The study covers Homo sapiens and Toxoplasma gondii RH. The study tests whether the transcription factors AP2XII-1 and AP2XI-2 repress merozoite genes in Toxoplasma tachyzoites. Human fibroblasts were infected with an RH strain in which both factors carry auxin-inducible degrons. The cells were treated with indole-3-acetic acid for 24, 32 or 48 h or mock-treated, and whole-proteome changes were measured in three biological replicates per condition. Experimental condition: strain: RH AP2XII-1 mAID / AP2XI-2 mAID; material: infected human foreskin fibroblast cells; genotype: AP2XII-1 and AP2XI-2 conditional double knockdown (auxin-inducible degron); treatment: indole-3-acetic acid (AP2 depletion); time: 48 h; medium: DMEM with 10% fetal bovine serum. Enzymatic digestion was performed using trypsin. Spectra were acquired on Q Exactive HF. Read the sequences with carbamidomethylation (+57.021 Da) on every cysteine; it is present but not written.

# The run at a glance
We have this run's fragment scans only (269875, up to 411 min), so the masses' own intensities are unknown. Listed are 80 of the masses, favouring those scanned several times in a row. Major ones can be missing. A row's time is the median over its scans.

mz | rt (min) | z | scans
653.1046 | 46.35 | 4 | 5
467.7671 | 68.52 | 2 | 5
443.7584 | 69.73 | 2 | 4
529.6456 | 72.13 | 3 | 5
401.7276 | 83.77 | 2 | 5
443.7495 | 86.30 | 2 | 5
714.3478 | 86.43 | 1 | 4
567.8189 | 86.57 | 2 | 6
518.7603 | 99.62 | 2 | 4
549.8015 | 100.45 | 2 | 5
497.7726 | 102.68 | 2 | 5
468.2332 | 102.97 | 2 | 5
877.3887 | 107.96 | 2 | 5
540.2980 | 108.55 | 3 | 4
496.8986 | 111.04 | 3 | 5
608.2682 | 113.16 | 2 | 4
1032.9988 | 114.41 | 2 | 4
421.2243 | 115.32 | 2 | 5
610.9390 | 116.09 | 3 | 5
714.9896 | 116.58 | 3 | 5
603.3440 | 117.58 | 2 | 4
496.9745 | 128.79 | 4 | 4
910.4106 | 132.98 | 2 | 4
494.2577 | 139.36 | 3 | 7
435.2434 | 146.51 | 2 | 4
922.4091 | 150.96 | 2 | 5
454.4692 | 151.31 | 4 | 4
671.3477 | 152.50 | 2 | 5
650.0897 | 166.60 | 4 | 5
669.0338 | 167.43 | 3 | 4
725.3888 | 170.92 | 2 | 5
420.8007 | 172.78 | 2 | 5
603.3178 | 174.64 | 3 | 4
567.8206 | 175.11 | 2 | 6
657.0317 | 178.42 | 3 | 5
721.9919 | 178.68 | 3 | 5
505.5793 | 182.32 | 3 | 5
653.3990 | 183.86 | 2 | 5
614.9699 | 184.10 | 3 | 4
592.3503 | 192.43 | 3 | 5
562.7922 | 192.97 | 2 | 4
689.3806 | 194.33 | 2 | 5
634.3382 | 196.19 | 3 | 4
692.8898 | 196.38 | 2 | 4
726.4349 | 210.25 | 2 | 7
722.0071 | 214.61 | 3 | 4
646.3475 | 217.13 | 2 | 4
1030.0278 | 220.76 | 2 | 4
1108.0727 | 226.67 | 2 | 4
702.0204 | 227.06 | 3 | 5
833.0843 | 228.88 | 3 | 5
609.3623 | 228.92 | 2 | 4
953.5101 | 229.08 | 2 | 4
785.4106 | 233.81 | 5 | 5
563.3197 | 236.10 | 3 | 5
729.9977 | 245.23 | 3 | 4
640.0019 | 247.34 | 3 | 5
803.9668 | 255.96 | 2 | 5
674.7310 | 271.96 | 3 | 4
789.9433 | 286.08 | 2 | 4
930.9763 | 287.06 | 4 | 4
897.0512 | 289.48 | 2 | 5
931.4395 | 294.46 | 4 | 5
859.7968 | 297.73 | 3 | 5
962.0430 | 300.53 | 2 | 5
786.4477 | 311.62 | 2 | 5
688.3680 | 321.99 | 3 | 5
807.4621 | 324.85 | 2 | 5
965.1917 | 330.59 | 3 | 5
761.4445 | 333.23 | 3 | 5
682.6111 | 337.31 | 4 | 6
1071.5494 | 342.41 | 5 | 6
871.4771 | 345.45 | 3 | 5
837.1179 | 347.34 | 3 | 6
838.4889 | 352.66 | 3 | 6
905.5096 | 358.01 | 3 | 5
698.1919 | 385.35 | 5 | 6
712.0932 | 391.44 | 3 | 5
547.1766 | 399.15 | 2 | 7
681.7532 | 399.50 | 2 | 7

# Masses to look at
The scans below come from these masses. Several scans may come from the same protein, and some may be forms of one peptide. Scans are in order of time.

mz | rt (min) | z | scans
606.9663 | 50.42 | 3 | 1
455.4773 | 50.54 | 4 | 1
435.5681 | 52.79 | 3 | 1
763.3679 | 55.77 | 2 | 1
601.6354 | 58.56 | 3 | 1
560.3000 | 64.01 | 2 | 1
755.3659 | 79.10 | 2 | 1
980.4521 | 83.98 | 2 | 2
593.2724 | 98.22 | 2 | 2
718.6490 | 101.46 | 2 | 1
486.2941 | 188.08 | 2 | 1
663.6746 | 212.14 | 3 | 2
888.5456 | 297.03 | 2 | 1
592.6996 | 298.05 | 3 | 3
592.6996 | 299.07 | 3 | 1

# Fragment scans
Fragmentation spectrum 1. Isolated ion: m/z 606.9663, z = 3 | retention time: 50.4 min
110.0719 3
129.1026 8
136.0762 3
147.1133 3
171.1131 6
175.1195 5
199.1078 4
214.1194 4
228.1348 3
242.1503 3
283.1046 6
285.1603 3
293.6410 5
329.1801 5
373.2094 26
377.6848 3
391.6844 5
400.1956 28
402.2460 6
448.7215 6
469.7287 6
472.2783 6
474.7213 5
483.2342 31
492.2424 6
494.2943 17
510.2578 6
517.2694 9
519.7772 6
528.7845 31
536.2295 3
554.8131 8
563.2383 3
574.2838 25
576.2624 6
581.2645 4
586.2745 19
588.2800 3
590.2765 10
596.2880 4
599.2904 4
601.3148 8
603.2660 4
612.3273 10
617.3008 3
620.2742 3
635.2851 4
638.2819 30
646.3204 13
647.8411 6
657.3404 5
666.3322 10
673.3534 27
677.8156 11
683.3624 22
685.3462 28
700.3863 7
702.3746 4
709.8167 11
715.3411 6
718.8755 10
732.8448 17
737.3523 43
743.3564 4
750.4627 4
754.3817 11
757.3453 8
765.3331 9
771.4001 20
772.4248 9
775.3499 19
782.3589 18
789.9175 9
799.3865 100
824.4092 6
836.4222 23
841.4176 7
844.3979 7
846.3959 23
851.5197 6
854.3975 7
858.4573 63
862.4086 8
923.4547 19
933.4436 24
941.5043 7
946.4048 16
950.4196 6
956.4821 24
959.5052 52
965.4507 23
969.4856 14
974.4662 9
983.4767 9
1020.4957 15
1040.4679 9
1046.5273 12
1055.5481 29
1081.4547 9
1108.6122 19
Peaks accounted for:
y1: 147.1133
y5: 581.2645
y6: 638.2819
y7: 737.3523
y8: 836.4222
y9: 923.4547
y10: 1020.4957
y15^2: 841.4176
b4: 586.2745
b4^2: 293.6410
b5: 685.3462
b6: 799.3865
b6^2: 400.1956
b7^2: 448.7215
b8: 983.4767
b8^2: 492.2424
y1-H2O: 129.1026
y3-H2O: 329.1801
y6-CH4SO: 574.2838
y6-H2O: 620.2742
y7-CH4SO: 673.3534
y8-CH4SO: 772.4248
b6-NH3: 782.3589
b6-NH3^2: 391.6844
b8-H2O: 965.4507
b8-H2O^2: 483.2342
immonium H: 110.0719
immonium Y: 136.0762
Candidate peptides:
1. HRYEVNPSVVGSM(ox)EAK (high)
Source protein: CTP synthase (TGRH88_003260, B9Q379, Toxoplasma gondii)

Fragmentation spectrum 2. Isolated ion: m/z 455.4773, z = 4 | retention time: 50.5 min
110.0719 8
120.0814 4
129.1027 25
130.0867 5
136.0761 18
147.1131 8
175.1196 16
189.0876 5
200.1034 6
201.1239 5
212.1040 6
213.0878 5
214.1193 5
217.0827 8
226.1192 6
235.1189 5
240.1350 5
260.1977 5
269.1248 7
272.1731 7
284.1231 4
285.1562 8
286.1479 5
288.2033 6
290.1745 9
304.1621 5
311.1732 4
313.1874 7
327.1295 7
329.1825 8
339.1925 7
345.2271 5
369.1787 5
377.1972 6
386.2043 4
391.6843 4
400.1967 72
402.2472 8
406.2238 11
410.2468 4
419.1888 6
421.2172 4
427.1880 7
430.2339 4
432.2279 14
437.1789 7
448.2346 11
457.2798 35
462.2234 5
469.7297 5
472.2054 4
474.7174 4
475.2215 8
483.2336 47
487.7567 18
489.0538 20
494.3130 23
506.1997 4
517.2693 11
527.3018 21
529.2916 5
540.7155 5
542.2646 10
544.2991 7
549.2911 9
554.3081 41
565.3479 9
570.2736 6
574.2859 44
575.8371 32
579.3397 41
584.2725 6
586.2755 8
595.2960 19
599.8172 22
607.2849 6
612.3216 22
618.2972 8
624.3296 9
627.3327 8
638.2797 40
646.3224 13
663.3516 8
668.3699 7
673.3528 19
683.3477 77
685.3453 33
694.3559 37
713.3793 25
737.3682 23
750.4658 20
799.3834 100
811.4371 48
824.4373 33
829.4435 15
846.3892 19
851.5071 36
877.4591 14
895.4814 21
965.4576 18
Same neutral mass as scan 1, in a different charge state and at about the same time. Recurring here: scan 1's b4, b5, b6, b6^2, y1 and y6.
Peaks accounted for:
y1: 147.1131
y6: 638.2797
y7^2: 369.1787
y9^2: 462.2234
b4: 586.2755
b5: 685.3453
b6: 799.3834
b6^2: 400.1967
y1-H2O: 129.1027
y1-NH3: 130.0867
y2-NH3: 201.1239
y3-H2O: 329.1825
y6-CH4SO: 574.2859
y7-CH4SO: 673.3528
b6-NH3^2: 391.6843
b8-H2O: 965.4576
b8-H2O^2: 483.2336
internal VNP: 311.1732
immonium H: 110.0719
immonium Y: 136.0761
Candidate peptides:
1. HRYEVNPSVVGSM(ox)EAK (fairly high)
Source protein: CTP synthase (TGRH88_003260, B9Q379, Toxoplasma gondii)

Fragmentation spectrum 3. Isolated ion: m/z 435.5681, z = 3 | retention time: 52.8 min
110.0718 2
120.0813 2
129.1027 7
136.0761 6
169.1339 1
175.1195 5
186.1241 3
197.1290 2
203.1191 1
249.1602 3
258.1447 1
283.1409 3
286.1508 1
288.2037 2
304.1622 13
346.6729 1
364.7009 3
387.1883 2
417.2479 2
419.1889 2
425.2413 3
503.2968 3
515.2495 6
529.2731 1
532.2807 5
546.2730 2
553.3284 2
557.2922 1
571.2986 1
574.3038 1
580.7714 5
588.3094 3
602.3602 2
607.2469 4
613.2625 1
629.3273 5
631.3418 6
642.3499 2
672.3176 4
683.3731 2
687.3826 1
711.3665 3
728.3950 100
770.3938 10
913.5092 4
Peaks accounted for:
y1: 175.1195
y2: 304.1622
y3: 419.1889
y5: 631.3418
y6: 728.3950
y6^2: 364.7009
y8: 913.5092
y2-H2O: 286.1508
y4-NH3: 515.2495
y6-NH3: 711.3665
a2: 249.1602
internal PV-CO: 169.1339
internal GK: 186.1241
internal PV: 197.1290
internal PVID: 425.2413
immonium Y: 136.0761
Candidate peptides:
1. LYDGKPVIDER (high)
Source protein: CTP synthase (TGRH88_003260, B9Q379, Toxoplasma gondii)

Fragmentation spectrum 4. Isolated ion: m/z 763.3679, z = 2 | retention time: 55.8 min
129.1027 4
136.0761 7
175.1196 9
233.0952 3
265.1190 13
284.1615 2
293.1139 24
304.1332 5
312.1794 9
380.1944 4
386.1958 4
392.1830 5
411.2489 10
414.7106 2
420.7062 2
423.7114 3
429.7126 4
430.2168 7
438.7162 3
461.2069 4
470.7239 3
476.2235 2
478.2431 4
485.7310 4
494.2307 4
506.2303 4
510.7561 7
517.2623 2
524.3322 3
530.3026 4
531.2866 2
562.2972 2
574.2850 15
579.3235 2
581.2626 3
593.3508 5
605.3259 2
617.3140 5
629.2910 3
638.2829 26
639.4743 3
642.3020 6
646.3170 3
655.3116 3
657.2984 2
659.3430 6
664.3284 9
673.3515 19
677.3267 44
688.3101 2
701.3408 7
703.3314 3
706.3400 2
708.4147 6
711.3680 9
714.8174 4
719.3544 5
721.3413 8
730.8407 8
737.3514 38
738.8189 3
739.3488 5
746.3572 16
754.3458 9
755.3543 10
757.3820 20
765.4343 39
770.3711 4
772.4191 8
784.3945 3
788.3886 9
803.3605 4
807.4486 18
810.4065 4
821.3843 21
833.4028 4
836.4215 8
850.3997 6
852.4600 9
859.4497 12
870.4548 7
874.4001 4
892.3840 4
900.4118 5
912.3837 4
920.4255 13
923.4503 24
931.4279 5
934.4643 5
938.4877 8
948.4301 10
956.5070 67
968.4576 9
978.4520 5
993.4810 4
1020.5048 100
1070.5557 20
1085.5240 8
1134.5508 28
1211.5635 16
Relative to scan 1, the neutral mass is about 293.16 Da lighter. Shared peaks include that scan's y5, y6, y7, y8, y9 and y10. Shifted by that mass: scan 1's b4 to 293.1139 (b2 here), b5 to 392.1830 (b3 here), b6 to 506.2303 (b4 here).
Peaks accounted for:
y4: 494.2307
y5: 581.2626
y6: 638.2829
y7: 737.3514
y8: 836.4215
y9: 923.4503
y10: 1020.5048
y10^2: 510.7561
y11: 1134.5508
y12^2: 617.3140
b2: 293.1139
b3: 392.1830
b4: 506.2303
y1-H2O: 129.1027
y4-H2O: 476.2235
y5-CH4SO: 517.2623
y6-CH4SO: 574.2850
y7-CH4SO: 673.3515
y8-CH4SO: 772.4191
y9-CH4SO: 859.4497
y10-CH4SO: 956.5070
y11-CH4SO: 1070.5557
a2: 265.1190
internal PSV: 284.1615
immonium Y: 136.0761
Candidate peptides:
1. YEVNPSVVGSM(ox)EAK (high)
Source protein: CTP synthase (TGRH88_003260, B9Q379, Toxoplasma gondii)

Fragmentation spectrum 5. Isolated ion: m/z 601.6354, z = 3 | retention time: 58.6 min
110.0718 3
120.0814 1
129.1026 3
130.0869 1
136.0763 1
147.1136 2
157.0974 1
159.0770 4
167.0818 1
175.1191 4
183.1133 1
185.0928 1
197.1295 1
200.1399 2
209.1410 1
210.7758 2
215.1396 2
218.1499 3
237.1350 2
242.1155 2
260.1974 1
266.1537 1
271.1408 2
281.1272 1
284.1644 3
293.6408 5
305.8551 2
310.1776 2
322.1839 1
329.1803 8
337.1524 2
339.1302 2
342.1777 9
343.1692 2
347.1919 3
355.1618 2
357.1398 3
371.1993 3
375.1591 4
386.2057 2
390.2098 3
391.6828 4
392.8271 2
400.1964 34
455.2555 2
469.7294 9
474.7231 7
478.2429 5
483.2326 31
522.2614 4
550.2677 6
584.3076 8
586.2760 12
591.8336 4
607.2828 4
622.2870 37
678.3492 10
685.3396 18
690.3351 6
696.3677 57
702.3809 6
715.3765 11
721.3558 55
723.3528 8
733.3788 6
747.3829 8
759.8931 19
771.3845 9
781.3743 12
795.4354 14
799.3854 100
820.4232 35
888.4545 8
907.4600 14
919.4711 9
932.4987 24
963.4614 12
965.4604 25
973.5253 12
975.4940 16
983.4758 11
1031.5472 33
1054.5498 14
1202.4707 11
Compared with scan 1, the neutral mass is about 15.99 Da lighter. Shared peaks include scan 1's b4, b4^2, b5, b6, b6^2, b8 and y1. Moved by the same mass: scan 1's y6 to 622.2870, y7 to 721.3558, y8 to 820.4232, y9 to 907.4600.
Peaks accounted for:
y1: 147.1136
y2: 218.1499
y3: 347.1919
y6: 622.2870
y7: 721.3558
y8: 820.4232
y9: 907.4600
b4: 586.2760
b4^2: 293.6408
b5: 685.3396
b5^2: 343.1692
b6: 799.3854
b6^2: 400.1964
b8: 983.4758
y1-H2O: 129.1026
y1-NH3: 130.0869
y2-H2O: 200.1399
y3-H2O: 329.1803
b6-H2O: 781.3743
b6-NH3^2: 391.6828
b8-H2O: 965.4604
b8-H2O^2: 483.2326
internal VG: 157.0974
internal PS-H2O: 167.0818
internal PS: 185.0928
immonium H: 110.0718
immonium Y: 136.0763
Candidate peptides:
1. HRYEVNPSVVGSMEAK (high)
Source protein: CTP synthase (TGRH88_003260, B9Q379, Toxoplasma gondii)

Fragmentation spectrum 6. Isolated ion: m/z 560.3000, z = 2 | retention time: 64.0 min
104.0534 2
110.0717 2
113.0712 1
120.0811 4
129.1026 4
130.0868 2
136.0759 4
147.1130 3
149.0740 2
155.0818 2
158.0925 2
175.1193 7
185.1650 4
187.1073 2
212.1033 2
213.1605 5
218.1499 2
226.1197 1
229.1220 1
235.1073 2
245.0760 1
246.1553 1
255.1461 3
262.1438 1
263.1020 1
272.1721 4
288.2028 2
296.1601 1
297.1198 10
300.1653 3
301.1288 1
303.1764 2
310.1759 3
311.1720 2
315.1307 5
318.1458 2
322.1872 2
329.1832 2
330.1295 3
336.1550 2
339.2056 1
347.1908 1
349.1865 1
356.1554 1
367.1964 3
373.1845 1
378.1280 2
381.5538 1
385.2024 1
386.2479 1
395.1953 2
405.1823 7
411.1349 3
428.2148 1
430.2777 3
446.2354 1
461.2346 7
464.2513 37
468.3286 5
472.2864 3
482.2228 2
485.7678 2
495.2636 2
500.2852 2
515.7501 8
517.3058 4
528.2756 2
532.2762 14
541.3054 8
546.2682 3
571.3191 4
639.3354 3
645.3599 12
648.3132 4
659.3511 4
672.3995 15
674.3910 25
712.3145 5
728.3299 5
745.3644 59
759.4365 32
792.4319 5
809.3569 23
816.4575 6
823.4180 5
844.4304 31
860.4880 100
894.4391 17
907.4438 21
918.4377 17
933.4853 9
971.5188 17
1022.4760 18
Peaks accounted for:
y1: 175.1193
y2: 272.1721
y4: 472.2864
y6: 672.3995
y7: 759.4365
y8: 860.4880
b6: 648.3132
y1-NH3: 158.0925
y2-NH3: 255.1461
y5-H2O: 541.3054
y9-NH3: 971.5188
y9-H2O^2: 485.7678
immonium M: 104.0534
Candidate peptides:
1. MQTSLSSLPR (fairly high)
Source protein: Uncharacterized protein (BN1205_010720, B9QI80, Toxoplasma gondii)
Further peaks fit a co-eluting peptide: EANMPLPGYK (2+, m/z 560.28): y1 147.1130, y2 310.1759, b3 315.1307, y3 367.1964, y4 464.2513, y6 674.3910

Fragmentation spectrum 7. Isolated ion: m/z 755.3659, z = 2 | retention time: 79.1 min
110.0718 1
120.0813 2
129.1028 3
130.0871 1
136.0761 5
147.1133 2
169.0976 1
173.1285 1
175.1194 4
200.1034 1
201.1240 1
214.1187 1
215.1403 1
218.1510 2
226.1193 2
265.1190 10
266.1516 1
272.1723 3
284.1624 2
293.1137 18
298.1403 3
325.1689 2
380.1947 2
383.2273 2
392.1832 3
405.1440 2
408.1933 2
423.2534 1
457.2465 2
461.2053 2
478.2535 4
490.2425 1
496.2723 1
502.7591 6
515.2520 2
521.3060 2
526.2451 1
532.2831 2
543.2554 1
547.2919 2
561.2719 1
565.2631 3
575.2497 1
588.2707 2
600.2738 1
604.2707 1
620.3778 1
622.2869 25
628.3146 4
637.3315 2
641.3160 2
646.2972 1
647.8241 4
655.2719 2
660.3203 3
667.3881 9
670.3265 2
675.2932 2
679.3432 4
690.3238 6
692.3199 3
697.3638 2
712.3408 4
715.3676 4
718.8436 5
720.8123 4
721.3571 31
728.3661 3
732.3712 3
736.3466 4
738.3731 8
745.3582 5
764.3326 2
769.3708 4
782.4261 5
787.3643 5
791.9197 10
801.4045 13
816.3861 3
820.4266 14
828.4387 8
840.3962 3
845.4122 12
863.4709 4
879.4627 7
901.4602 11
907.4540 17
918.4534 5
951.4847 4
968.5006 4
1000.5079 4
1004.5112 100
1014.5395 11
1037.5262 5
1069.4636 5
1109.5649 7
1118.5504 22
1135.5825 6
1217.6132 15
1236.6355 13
Against scan 4, the neutral mass is about 16.00 Da lighter. The peaks in common include that scan's b2 and b3. Shifted by that mass: that scan's y5 to 565.2631, y6 to 622.2869, y7 to 721.3571, y8 to 820.4266, y9 to 907.4540.
Peaks accounted for:
y1: 147.1133
y2: 218.1510
y5: 565.2631
y6: 622.2869
y7: 721.3571
y8: 820.4266
y9: 907.4540
y10: 1004.5112
y10^2: 502.7591
y11: 1118.5504
y12: 1217.6132
b2: 293.1137
b3: 392.1832
y1-H2O: 129.1028
y1-NH3: 130.0871
y2-NH3: 201.1240
y4-NH3: 461.2053
a2: 265.1190
internal VN: 214.1187
internal PSV-H2O: 266.1516
internal PSV: 284.1624
internal PSVV: 383.2273
internal GSME: 405.1440
immonium Y: 136.0761
Candidate peptides:
1. YEVNPSVVGSMEAK (high)
Source protein: CTP synthase (TGRH88_003260, B9Q379, Toxoplasma gondii)

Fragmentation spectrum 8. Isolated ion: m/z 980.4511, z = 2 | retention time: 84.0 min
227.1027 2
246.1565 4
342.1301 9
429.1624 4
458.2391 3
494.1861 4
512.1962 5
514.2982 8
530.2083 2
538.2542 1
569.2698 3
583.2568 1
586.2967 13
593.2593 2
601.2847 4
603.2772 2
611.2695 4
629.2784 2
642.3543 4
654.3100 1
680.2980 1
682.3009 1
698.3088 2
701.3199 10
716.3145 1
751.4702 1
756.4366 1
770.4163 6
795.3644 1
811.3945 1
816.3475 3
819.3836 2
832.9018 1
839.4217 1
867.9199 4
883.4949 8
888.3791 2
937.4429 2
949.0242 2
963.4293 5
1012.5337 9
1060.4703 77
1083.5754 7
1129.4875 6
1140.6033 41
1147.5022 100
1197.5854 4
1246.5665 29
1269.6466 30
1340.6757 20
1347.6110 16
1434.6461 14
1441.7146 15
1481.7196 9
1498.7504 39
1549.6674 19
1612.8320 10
Peaks accounted for:
y2: 246.1565
y4: 458.2391
y5: 586.2967
y6: 701.3199
y7: 816.3475
y8: 963.4293
y9: 1060.4703
y10: 1147.5022
y11: 1246.5665
y12: 1347.6110
y13: 1434.6461
y14: 1549.6674
y16^2: 888.3791
y5-NH3: 569.2698
y10-H2O: 1129.4875
internal PE: 227.1027
internal PED: 342.1301
internal PEDS: 429.1624
internal PEDST: 530.2083
internal PEDSTV: 629.2784
Candidate peptides:
1. ALPEDSTVSPFDDQPDAR (high)
Source protein: Uncharacterized protein (BN1205_010720, B9QI80, Toxoplasma gondii)
Further peaks fit a co-eluting peptide: VTM(ox)LGTAEGAELQQPLER (2+, m/z 980.00): y4 514.2982, y5 642.3543, y6 770.4163, y7 883.4949, y9 1083.5754, y10 1140.6033, y11 1269.6466, y12 1340.6757, y14 1498.7504

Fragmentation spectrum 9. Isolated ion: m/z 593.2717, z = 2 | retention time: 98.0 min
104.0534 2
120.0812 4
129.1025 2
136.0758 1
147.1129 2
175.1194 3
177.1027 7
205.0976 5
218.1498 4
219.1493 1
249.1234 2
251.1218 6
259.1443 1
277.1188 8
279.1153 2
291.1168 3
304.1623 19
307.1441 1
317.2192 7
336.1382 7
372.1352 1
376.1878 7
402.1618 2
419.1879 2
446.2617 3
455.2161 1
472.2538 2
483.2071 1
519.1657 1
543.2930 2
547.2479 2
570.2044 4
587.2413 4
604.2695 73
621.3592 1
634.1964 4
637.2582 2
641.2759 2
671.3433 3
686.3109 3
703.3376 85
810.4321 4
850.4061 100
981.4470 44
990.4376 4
Peaks accounted for:
y1: 175.1194
y2: 304.1623
y3: 419.1879
y4: 547.2479
y5: 604.2695
y6: 703.3376
y7: 850.4061
y8: 981.4470
b2: 205.0976
b3: 336.1382
b4: 483.2071
y3-NH3: 402.1618
y5-NH3: 587.2413
y6-NH3: 686.3109
a2: 177.1027
internal FM-CO: 251.1218
internal FM: 279.1153
immonium M: 104.0534
immonium F: 120.0812
Candidate peptides:
1. GFMFVGQDER (high)
Source protein: CTP synthase (TGRH88_003260, B9Q379, Toxoplasma gondii)

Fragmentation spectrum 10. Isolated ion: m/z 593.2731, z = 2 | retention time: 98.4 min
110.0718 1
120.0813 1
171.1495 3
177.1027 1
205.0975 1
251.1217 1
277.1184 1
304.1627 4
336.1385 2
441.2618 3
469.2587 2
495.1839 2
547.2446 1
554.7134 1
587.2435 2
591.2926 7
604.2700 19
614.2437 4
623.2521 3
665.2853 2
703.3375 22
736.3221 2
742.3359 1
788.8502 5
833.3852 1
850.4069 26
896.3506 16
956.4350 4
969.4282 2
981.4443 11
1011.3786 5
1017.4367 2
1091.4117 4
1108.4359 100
The same precursor as scan 9 and at about the same time. Shared peaks include scan 9's b2, b3, y2, y4, y5, y6, y7 and y8.
Peaks accounted for:
y2: 304.1627
y4: 547.2446
y5: 604.2700
y6: 703.3375
y7: 850.4069
y8: 981.4443
b2: 205.0975
b3: 336.1385
y5-NH3: 587.2435
y7-NH3: 833.3852
a2: 177.1027
immonium F: 120.0813
Candidate peptides:
1. GFMFVGQDER (high)
Source protein: CTP synthase (TGRH88_003260, B9Q379, Toxoplasma gondii)

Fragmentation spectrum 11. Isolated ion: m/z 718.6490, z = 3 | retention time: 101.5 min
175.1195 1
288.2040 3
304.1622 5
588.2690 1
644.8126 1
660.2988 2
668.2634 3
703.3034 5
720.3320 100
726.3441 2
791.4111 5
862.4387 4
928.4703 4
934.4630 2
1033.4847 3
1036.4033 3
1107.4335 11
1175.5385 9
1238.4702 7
Peaks accounted for:
y1: 175.1195
y2: 288.2040
y7: 791.4111
y8: 928.4703
y10: 1175.5385
y10^2: 588.2690
y11^2: 644.8126
y12^2: 726.3441
Candidate peptides:
1. ESEGNADYLSCHSMVADLR (fairly high)
Source protein: Uncharacterized protein (BN1205_010720, B9QI80, Toxoplasma gondii)

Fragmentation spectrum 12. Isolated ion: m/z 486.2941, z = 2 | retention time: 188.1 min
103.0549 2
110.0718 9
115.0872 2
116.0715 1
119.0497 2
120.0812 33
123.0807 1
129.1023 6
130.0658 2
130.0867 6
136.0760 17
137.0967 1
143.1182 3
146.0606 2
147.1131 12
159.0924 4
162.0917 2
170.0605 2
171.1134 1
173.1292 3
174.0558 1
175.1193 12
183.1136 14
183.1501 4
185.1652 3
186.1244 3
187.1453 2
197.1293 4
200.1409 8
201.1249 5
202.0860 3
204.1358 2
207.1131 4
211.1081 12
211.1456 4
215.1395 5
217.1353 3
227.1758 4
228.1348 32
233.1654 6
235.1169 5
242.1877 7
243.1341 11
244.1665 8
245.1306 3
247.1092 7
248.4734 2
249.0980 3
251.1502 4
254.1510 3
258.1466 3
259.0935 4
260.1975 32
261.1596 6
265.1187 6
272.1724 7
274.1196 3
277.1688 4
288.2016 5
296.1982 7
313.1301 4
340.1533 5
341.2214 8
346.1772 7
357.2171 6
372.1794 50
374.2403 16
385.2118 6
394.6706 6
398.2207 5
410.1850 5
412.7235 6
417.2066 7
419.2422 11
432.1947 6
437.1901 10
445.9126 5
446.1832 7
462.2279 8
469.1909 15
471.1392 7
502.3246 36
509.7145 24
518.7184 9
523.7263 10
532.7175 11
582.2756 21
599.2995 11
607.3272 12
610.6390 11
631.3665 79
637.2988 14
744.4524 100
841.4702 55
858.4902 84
Peaks accounted for:
y1: 147.1131
y2: 260.1975
y4: 502.3246
y5: 631.3665
y6: 744.4524
y7: 858.4902
b2: 228.1348
b3: 341.2214
b5: 599.2995
y1-H2O: 129.1023
y1-NH3: 130.0867
y2-H2O: 242.1877
y7-NH3: 841.4702
b2-NH3: 211.1081
b5-NH3: 582.2756
a2: 200.1409
internal IE-CO: 215.1395
internal LL: 227.1758
internal IE: 243.1341
internal EE: 259.0935
internal IEE: 372.1794
Candidate peptides:
1. LNIEELLK (high)
Source protein: Protein ELYS (AHCTF1, Q8WYP5, Homo sapiens)

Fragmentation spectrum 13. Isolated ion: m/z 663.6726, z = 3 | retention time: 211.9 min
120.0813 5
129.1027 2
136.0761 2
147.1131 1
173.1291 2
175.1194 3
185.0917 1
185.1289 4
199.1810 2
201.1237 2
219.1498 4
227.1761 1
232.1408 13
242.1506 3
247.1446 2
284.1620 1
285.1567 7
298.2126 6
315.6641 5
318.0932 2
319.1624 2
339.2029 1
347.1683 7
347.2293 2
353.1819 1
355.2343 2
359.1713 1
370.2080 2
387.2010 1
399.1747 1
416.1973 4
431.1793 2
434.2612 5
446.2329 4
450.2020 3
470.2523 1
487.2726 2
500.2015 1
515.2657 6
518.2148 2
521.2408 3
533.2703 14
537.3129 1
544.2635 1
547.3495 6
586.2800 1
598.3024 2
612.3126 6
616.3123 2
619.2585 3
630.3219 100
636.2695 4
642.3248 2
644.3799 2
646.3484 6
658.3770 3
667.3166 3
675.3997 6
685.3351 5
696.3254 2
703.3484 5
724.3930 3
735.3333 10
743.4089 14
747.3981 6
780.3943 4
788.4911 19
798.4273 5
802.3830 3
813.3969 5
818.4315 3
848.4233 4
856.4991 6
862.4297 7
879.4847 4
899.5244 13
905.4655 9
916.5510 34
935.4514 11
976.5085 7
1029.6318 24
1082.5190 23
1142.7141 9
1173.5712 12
Peaks accounted for:
y1: 175.1194
y6: 646.3484
y7: 747.3981
y8: 818.4315
y9: 905.4655
y10: 976.5085
y19^2: 879.4847
b7: 685.3351
b7-H2O: 667.3166
Candidate peptides:
1. ACPLTAAAASVASATAEASLR (fairly high)
Source protein: Uncharacterized protein (BN1205_010720, B9QI80, Toxoplasma gondii)
Further peaks fit a co-eluting peptide: GVQMVTSLSDDLLPSVNGR (3+, m/z 663.34): y2 232.1408, b3 285.1567, b4 416.1973, b5 515.2657, b6 616.3123, b7 703.3484

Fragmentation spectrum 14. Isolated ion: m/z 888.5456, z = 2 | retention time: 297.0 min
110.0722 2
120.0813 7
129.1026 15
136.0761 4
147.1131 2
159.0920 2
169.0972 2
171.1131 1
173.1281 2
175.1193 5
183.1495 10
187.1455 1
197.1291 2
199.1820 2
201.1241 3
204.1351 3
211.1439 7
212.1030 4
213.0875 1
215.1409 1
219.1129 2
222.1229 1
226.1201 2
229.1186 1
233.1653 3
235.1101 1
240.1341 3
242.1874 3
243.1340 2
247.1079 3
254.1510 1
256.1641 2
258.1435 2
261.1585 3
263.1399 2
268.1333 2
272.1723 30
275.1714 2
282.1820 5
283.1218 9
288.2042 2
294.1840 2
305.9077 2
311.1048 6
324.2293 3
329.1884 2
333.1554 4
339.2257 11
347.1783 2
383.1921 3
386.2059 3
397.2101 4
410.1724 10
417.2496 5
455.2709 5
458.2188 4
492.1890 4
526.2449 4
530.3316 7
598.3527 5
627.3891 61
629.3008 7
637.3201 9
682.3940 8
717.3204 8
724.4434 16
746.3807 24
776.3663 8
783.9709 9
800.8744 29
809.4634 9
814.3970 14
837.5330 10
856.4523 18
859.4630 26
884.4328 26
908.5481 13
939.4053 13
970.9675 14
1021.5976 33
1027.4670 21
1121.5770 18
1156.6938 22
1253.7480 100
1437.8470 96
Peaks accounted for:
y1: 147.1131
y2: 204.1351
y3: 275.1714
y5: 417.2496
y6: 530.3316
y12: 1156.6938
y13: 1253.7480
y13^2: 627.3891
y15: 1437.8470
b2: 211.1439
y1-H2O: 129.1026
y3-NH3: 258.1435
y4-NH3: 329.1884
a2: 183.1495
internal LAA: 256.1641
immonium F: 120.0813
Candidate peptides:
1. PLKPSPPFLGLVLAAAGK (high)
Source protein: CTP synthase (TGRH88_003260, B9Q379, Toxoplasma gondii)

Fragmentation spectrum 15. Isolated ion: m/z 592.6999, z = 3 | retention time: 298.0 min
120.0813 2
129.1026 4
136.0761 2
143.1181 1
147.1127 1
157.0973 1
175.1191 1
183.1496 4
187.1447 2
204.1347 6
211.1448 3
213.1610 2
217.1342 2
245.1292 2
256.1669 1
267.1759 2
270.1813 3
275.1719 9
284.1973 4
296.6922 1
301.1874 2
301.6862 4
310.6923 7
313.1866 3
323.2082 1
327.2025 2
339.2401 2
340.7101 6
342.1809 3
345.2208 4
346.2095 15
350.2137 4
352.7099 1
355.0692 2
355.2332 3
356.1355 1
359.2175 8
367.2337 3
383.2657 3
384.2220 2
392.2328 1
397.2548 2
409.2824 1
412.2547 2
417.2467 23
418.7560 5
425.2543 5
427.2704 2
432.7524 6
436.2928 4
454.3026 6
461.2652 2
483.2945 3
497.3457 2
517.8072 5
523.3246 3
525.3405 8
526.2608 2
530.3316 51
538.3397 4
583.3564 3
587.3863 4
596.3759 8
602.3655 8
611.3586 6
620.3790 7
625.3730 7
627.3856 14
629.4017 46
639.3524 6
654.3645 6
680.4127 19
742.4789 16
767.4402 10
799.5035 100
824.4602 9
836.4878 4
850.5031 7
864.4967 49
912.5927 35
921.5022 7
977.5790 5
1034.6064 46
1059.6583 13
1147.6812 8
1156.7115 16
The same neutral mass as scan 14, in a different charge state. The peaks in common include that scan's b2, y1, y2, y3, y5, y6, y12 and y13^2.
Peaks accounted for:
y1: 147.1127
y2: 204.1347
y3: 275.1719
y4: 346.2095
y5: 417.2467
y6: 530.3316
y7: 629.4017
y8: 742.4789
y9: 799.5035
y10: 912.5927
y11: 1059.6583
y12: 1156.7115
y13^2: 627.3856
b2: 211.1448
b3: 339.2401
b4: 436.2928
b5: 523.3246
b6: 620.3790
b6^2: 310.6923
b7^2: 359.2175
b8: 864.4967
b8^2: 432.7524
b9: 977.5790
b10: 1034.6064
b10^2: 517.8072
b11: 1147.6812
y1-H2O: 129.1026
b6-H2O: 602.3655
b6-H2O^2: 301.6862
b7-H2O^2: 350.2137
a2: 183.1496
internal LV: 213.1610
internal PF-CO: 217.1342
internal PF: 245.1292
internal LAA: 256.1669
internal GLV: 270.1813
internal LGL: 284.1973
internal KPS: 313.1866
internal LAAA: 327.2025
internal PPF: 342.1809
internal VLAA: 355.2332
internal LGLV: 383.2657
internal PPFLGL: 625.3730
internal PSPPFL: 639.3524
immonium F: 120.0813
Candidate peptides:
1. PLKPSPPFLGLVLAAAGK (high)
Source protein: CTP synthase (TGRH88_003260, B9Q379, Toxoplasma gondii)

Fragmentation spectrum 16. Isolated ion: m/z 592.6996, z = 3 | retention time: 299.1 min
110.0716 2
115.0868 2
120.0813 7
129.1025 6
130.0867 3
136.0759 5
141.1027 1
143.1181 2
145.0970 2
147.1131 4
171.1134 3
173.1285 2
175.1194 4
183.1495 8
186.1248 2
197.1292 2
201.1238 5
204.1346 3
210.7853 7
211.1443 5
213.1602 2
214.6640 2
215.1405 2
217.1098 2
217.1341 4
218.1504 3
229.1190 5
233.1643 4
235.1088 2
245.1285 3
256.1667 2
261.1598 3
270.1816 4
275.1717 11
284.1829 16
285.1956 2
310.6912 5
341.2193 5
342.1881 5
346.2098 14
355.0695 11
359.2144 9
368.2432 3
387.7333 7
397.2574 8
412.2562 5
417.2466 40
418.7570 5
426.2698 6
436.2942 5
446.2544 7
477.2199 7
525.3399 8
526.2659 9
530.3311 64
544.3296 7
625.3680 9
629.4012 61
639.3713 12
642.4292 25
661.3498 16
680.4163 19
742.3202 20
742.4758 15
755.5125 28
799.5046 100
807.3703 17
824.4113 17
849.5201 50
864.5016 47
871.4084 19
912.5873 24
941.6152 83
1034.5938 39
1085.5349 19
Same neutral mass as scan 14, at another charge, but 2 min later. Recurring here: that scan's b2, y1, y2, y3, y5 and y6.
Peaks accounted for:
y1: 147.1131
y2: 204.1346
y3: 275.1717
y4: 346.2098
y5: 417.2466
y6: 530.3311
y7: 629.4012
y8: 742.4758
y9: 799.5046
y10: 912.5873
b2: 211.1443
b4: 436.2942
b6^2: 310.6912
b7^2: 359.2144
b8: 864.5016
b10: 1034.5938
b13^2: 680.4163
y1-H2O: 129.1025
y1-NH3: 130.0867
y2-H2O: 186.1248
a2: 183.1495
internal LG-CO: 143.1181
internal LG: 171.1134
internal LV: 213.1602
internal PF-CO: 217.1341
internal FL-CO: 233.1643
internal PF: 245.1285
internal LAA: 256.1667
internal FL: 261.1598
internal GLV: 270.1816
internal LKPS: 426.2698
internal PSPPF: 526.2659
internal PPFLGL: 625.3680
immonium F: 120.0813
Candidate peptides:
1. PLKPSPPFLGLVLAAAGK (high)
Source protein: CTP synthase (TGRH88_003260, B9Q379, Toxoplasma gondii)

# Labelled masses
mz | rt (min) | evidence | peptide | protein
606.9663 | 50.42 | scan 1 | HRYEVNPSVVGSM(ox)EAK | CTP synthase (B9Q379)
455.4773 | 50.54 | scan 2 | HRYEVNPSVVGSM(ox)EAK | CTP synthase (B9Q379)
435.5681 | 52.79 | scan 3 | LYDGKPVIDER | CTP synthase (B9Q379)
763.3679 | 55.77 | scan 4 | YEVNPSVVGSM(ox)EAK | CTP synthase (B9Q379)
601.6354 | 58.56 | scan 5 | HRYEVNPSVVGSMEAK | CTP synthase (B9Q379)
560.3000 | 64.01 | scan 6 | MQTSLSSLPR | Uncharacterized protein (B9QI80)
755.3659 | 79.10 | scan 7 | YEVNPSVVGSMEAK | CTP synthase (B9Q379)
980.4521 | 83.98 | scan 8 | ALPEDSTVSPFDDQPDAR | Uncharacterized protein (B9QI80)
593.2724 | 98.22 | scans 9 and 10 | GFMFVGQDER | CTP synthase (B9Q379)
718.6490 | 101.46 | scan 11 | ESEGNADYLSCHSMVADLR | Uncharacterized protein (B9QI80)
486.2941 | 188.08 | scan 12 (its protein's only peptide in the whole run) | LNIEELLK | AHCTF1 (rests on one peptide)
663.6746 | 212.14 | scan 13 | ACPLTAAAASVASATAEASLR | Uncharacterized protein (B9QI80)
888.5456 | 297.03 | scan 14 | PLKPSPPFLGLVLAAAGK | CTP synthase (B9Q379)
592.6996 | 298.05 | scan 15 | PLKPSPPFLGLVLAAAGK | CTP synthase (B9Q379)
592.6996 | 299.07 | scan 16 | PLKPSPPFLGLVLAAAGK | CTP synthase (B9Q379)

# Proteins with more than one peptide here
- Scans 1, 2, 3, 4, 5, 7, 9, 10, 14, 15 and 16: 5 peptides of CTP synthase (TGRH88_003260, B9Q379, Toxoplasma gondii). These scans cover residues 545-555, 558-583 and 611-628 of its 652 residues.
- Scans 6, 8, 11 and 13: 4 peptides of Uncharacterized protein (BN1205_010720, B9QI80, Toxoplasma gondii). These scans cover residues 81-90, 181-201, 206-223 and 249-267 of its 284 residues.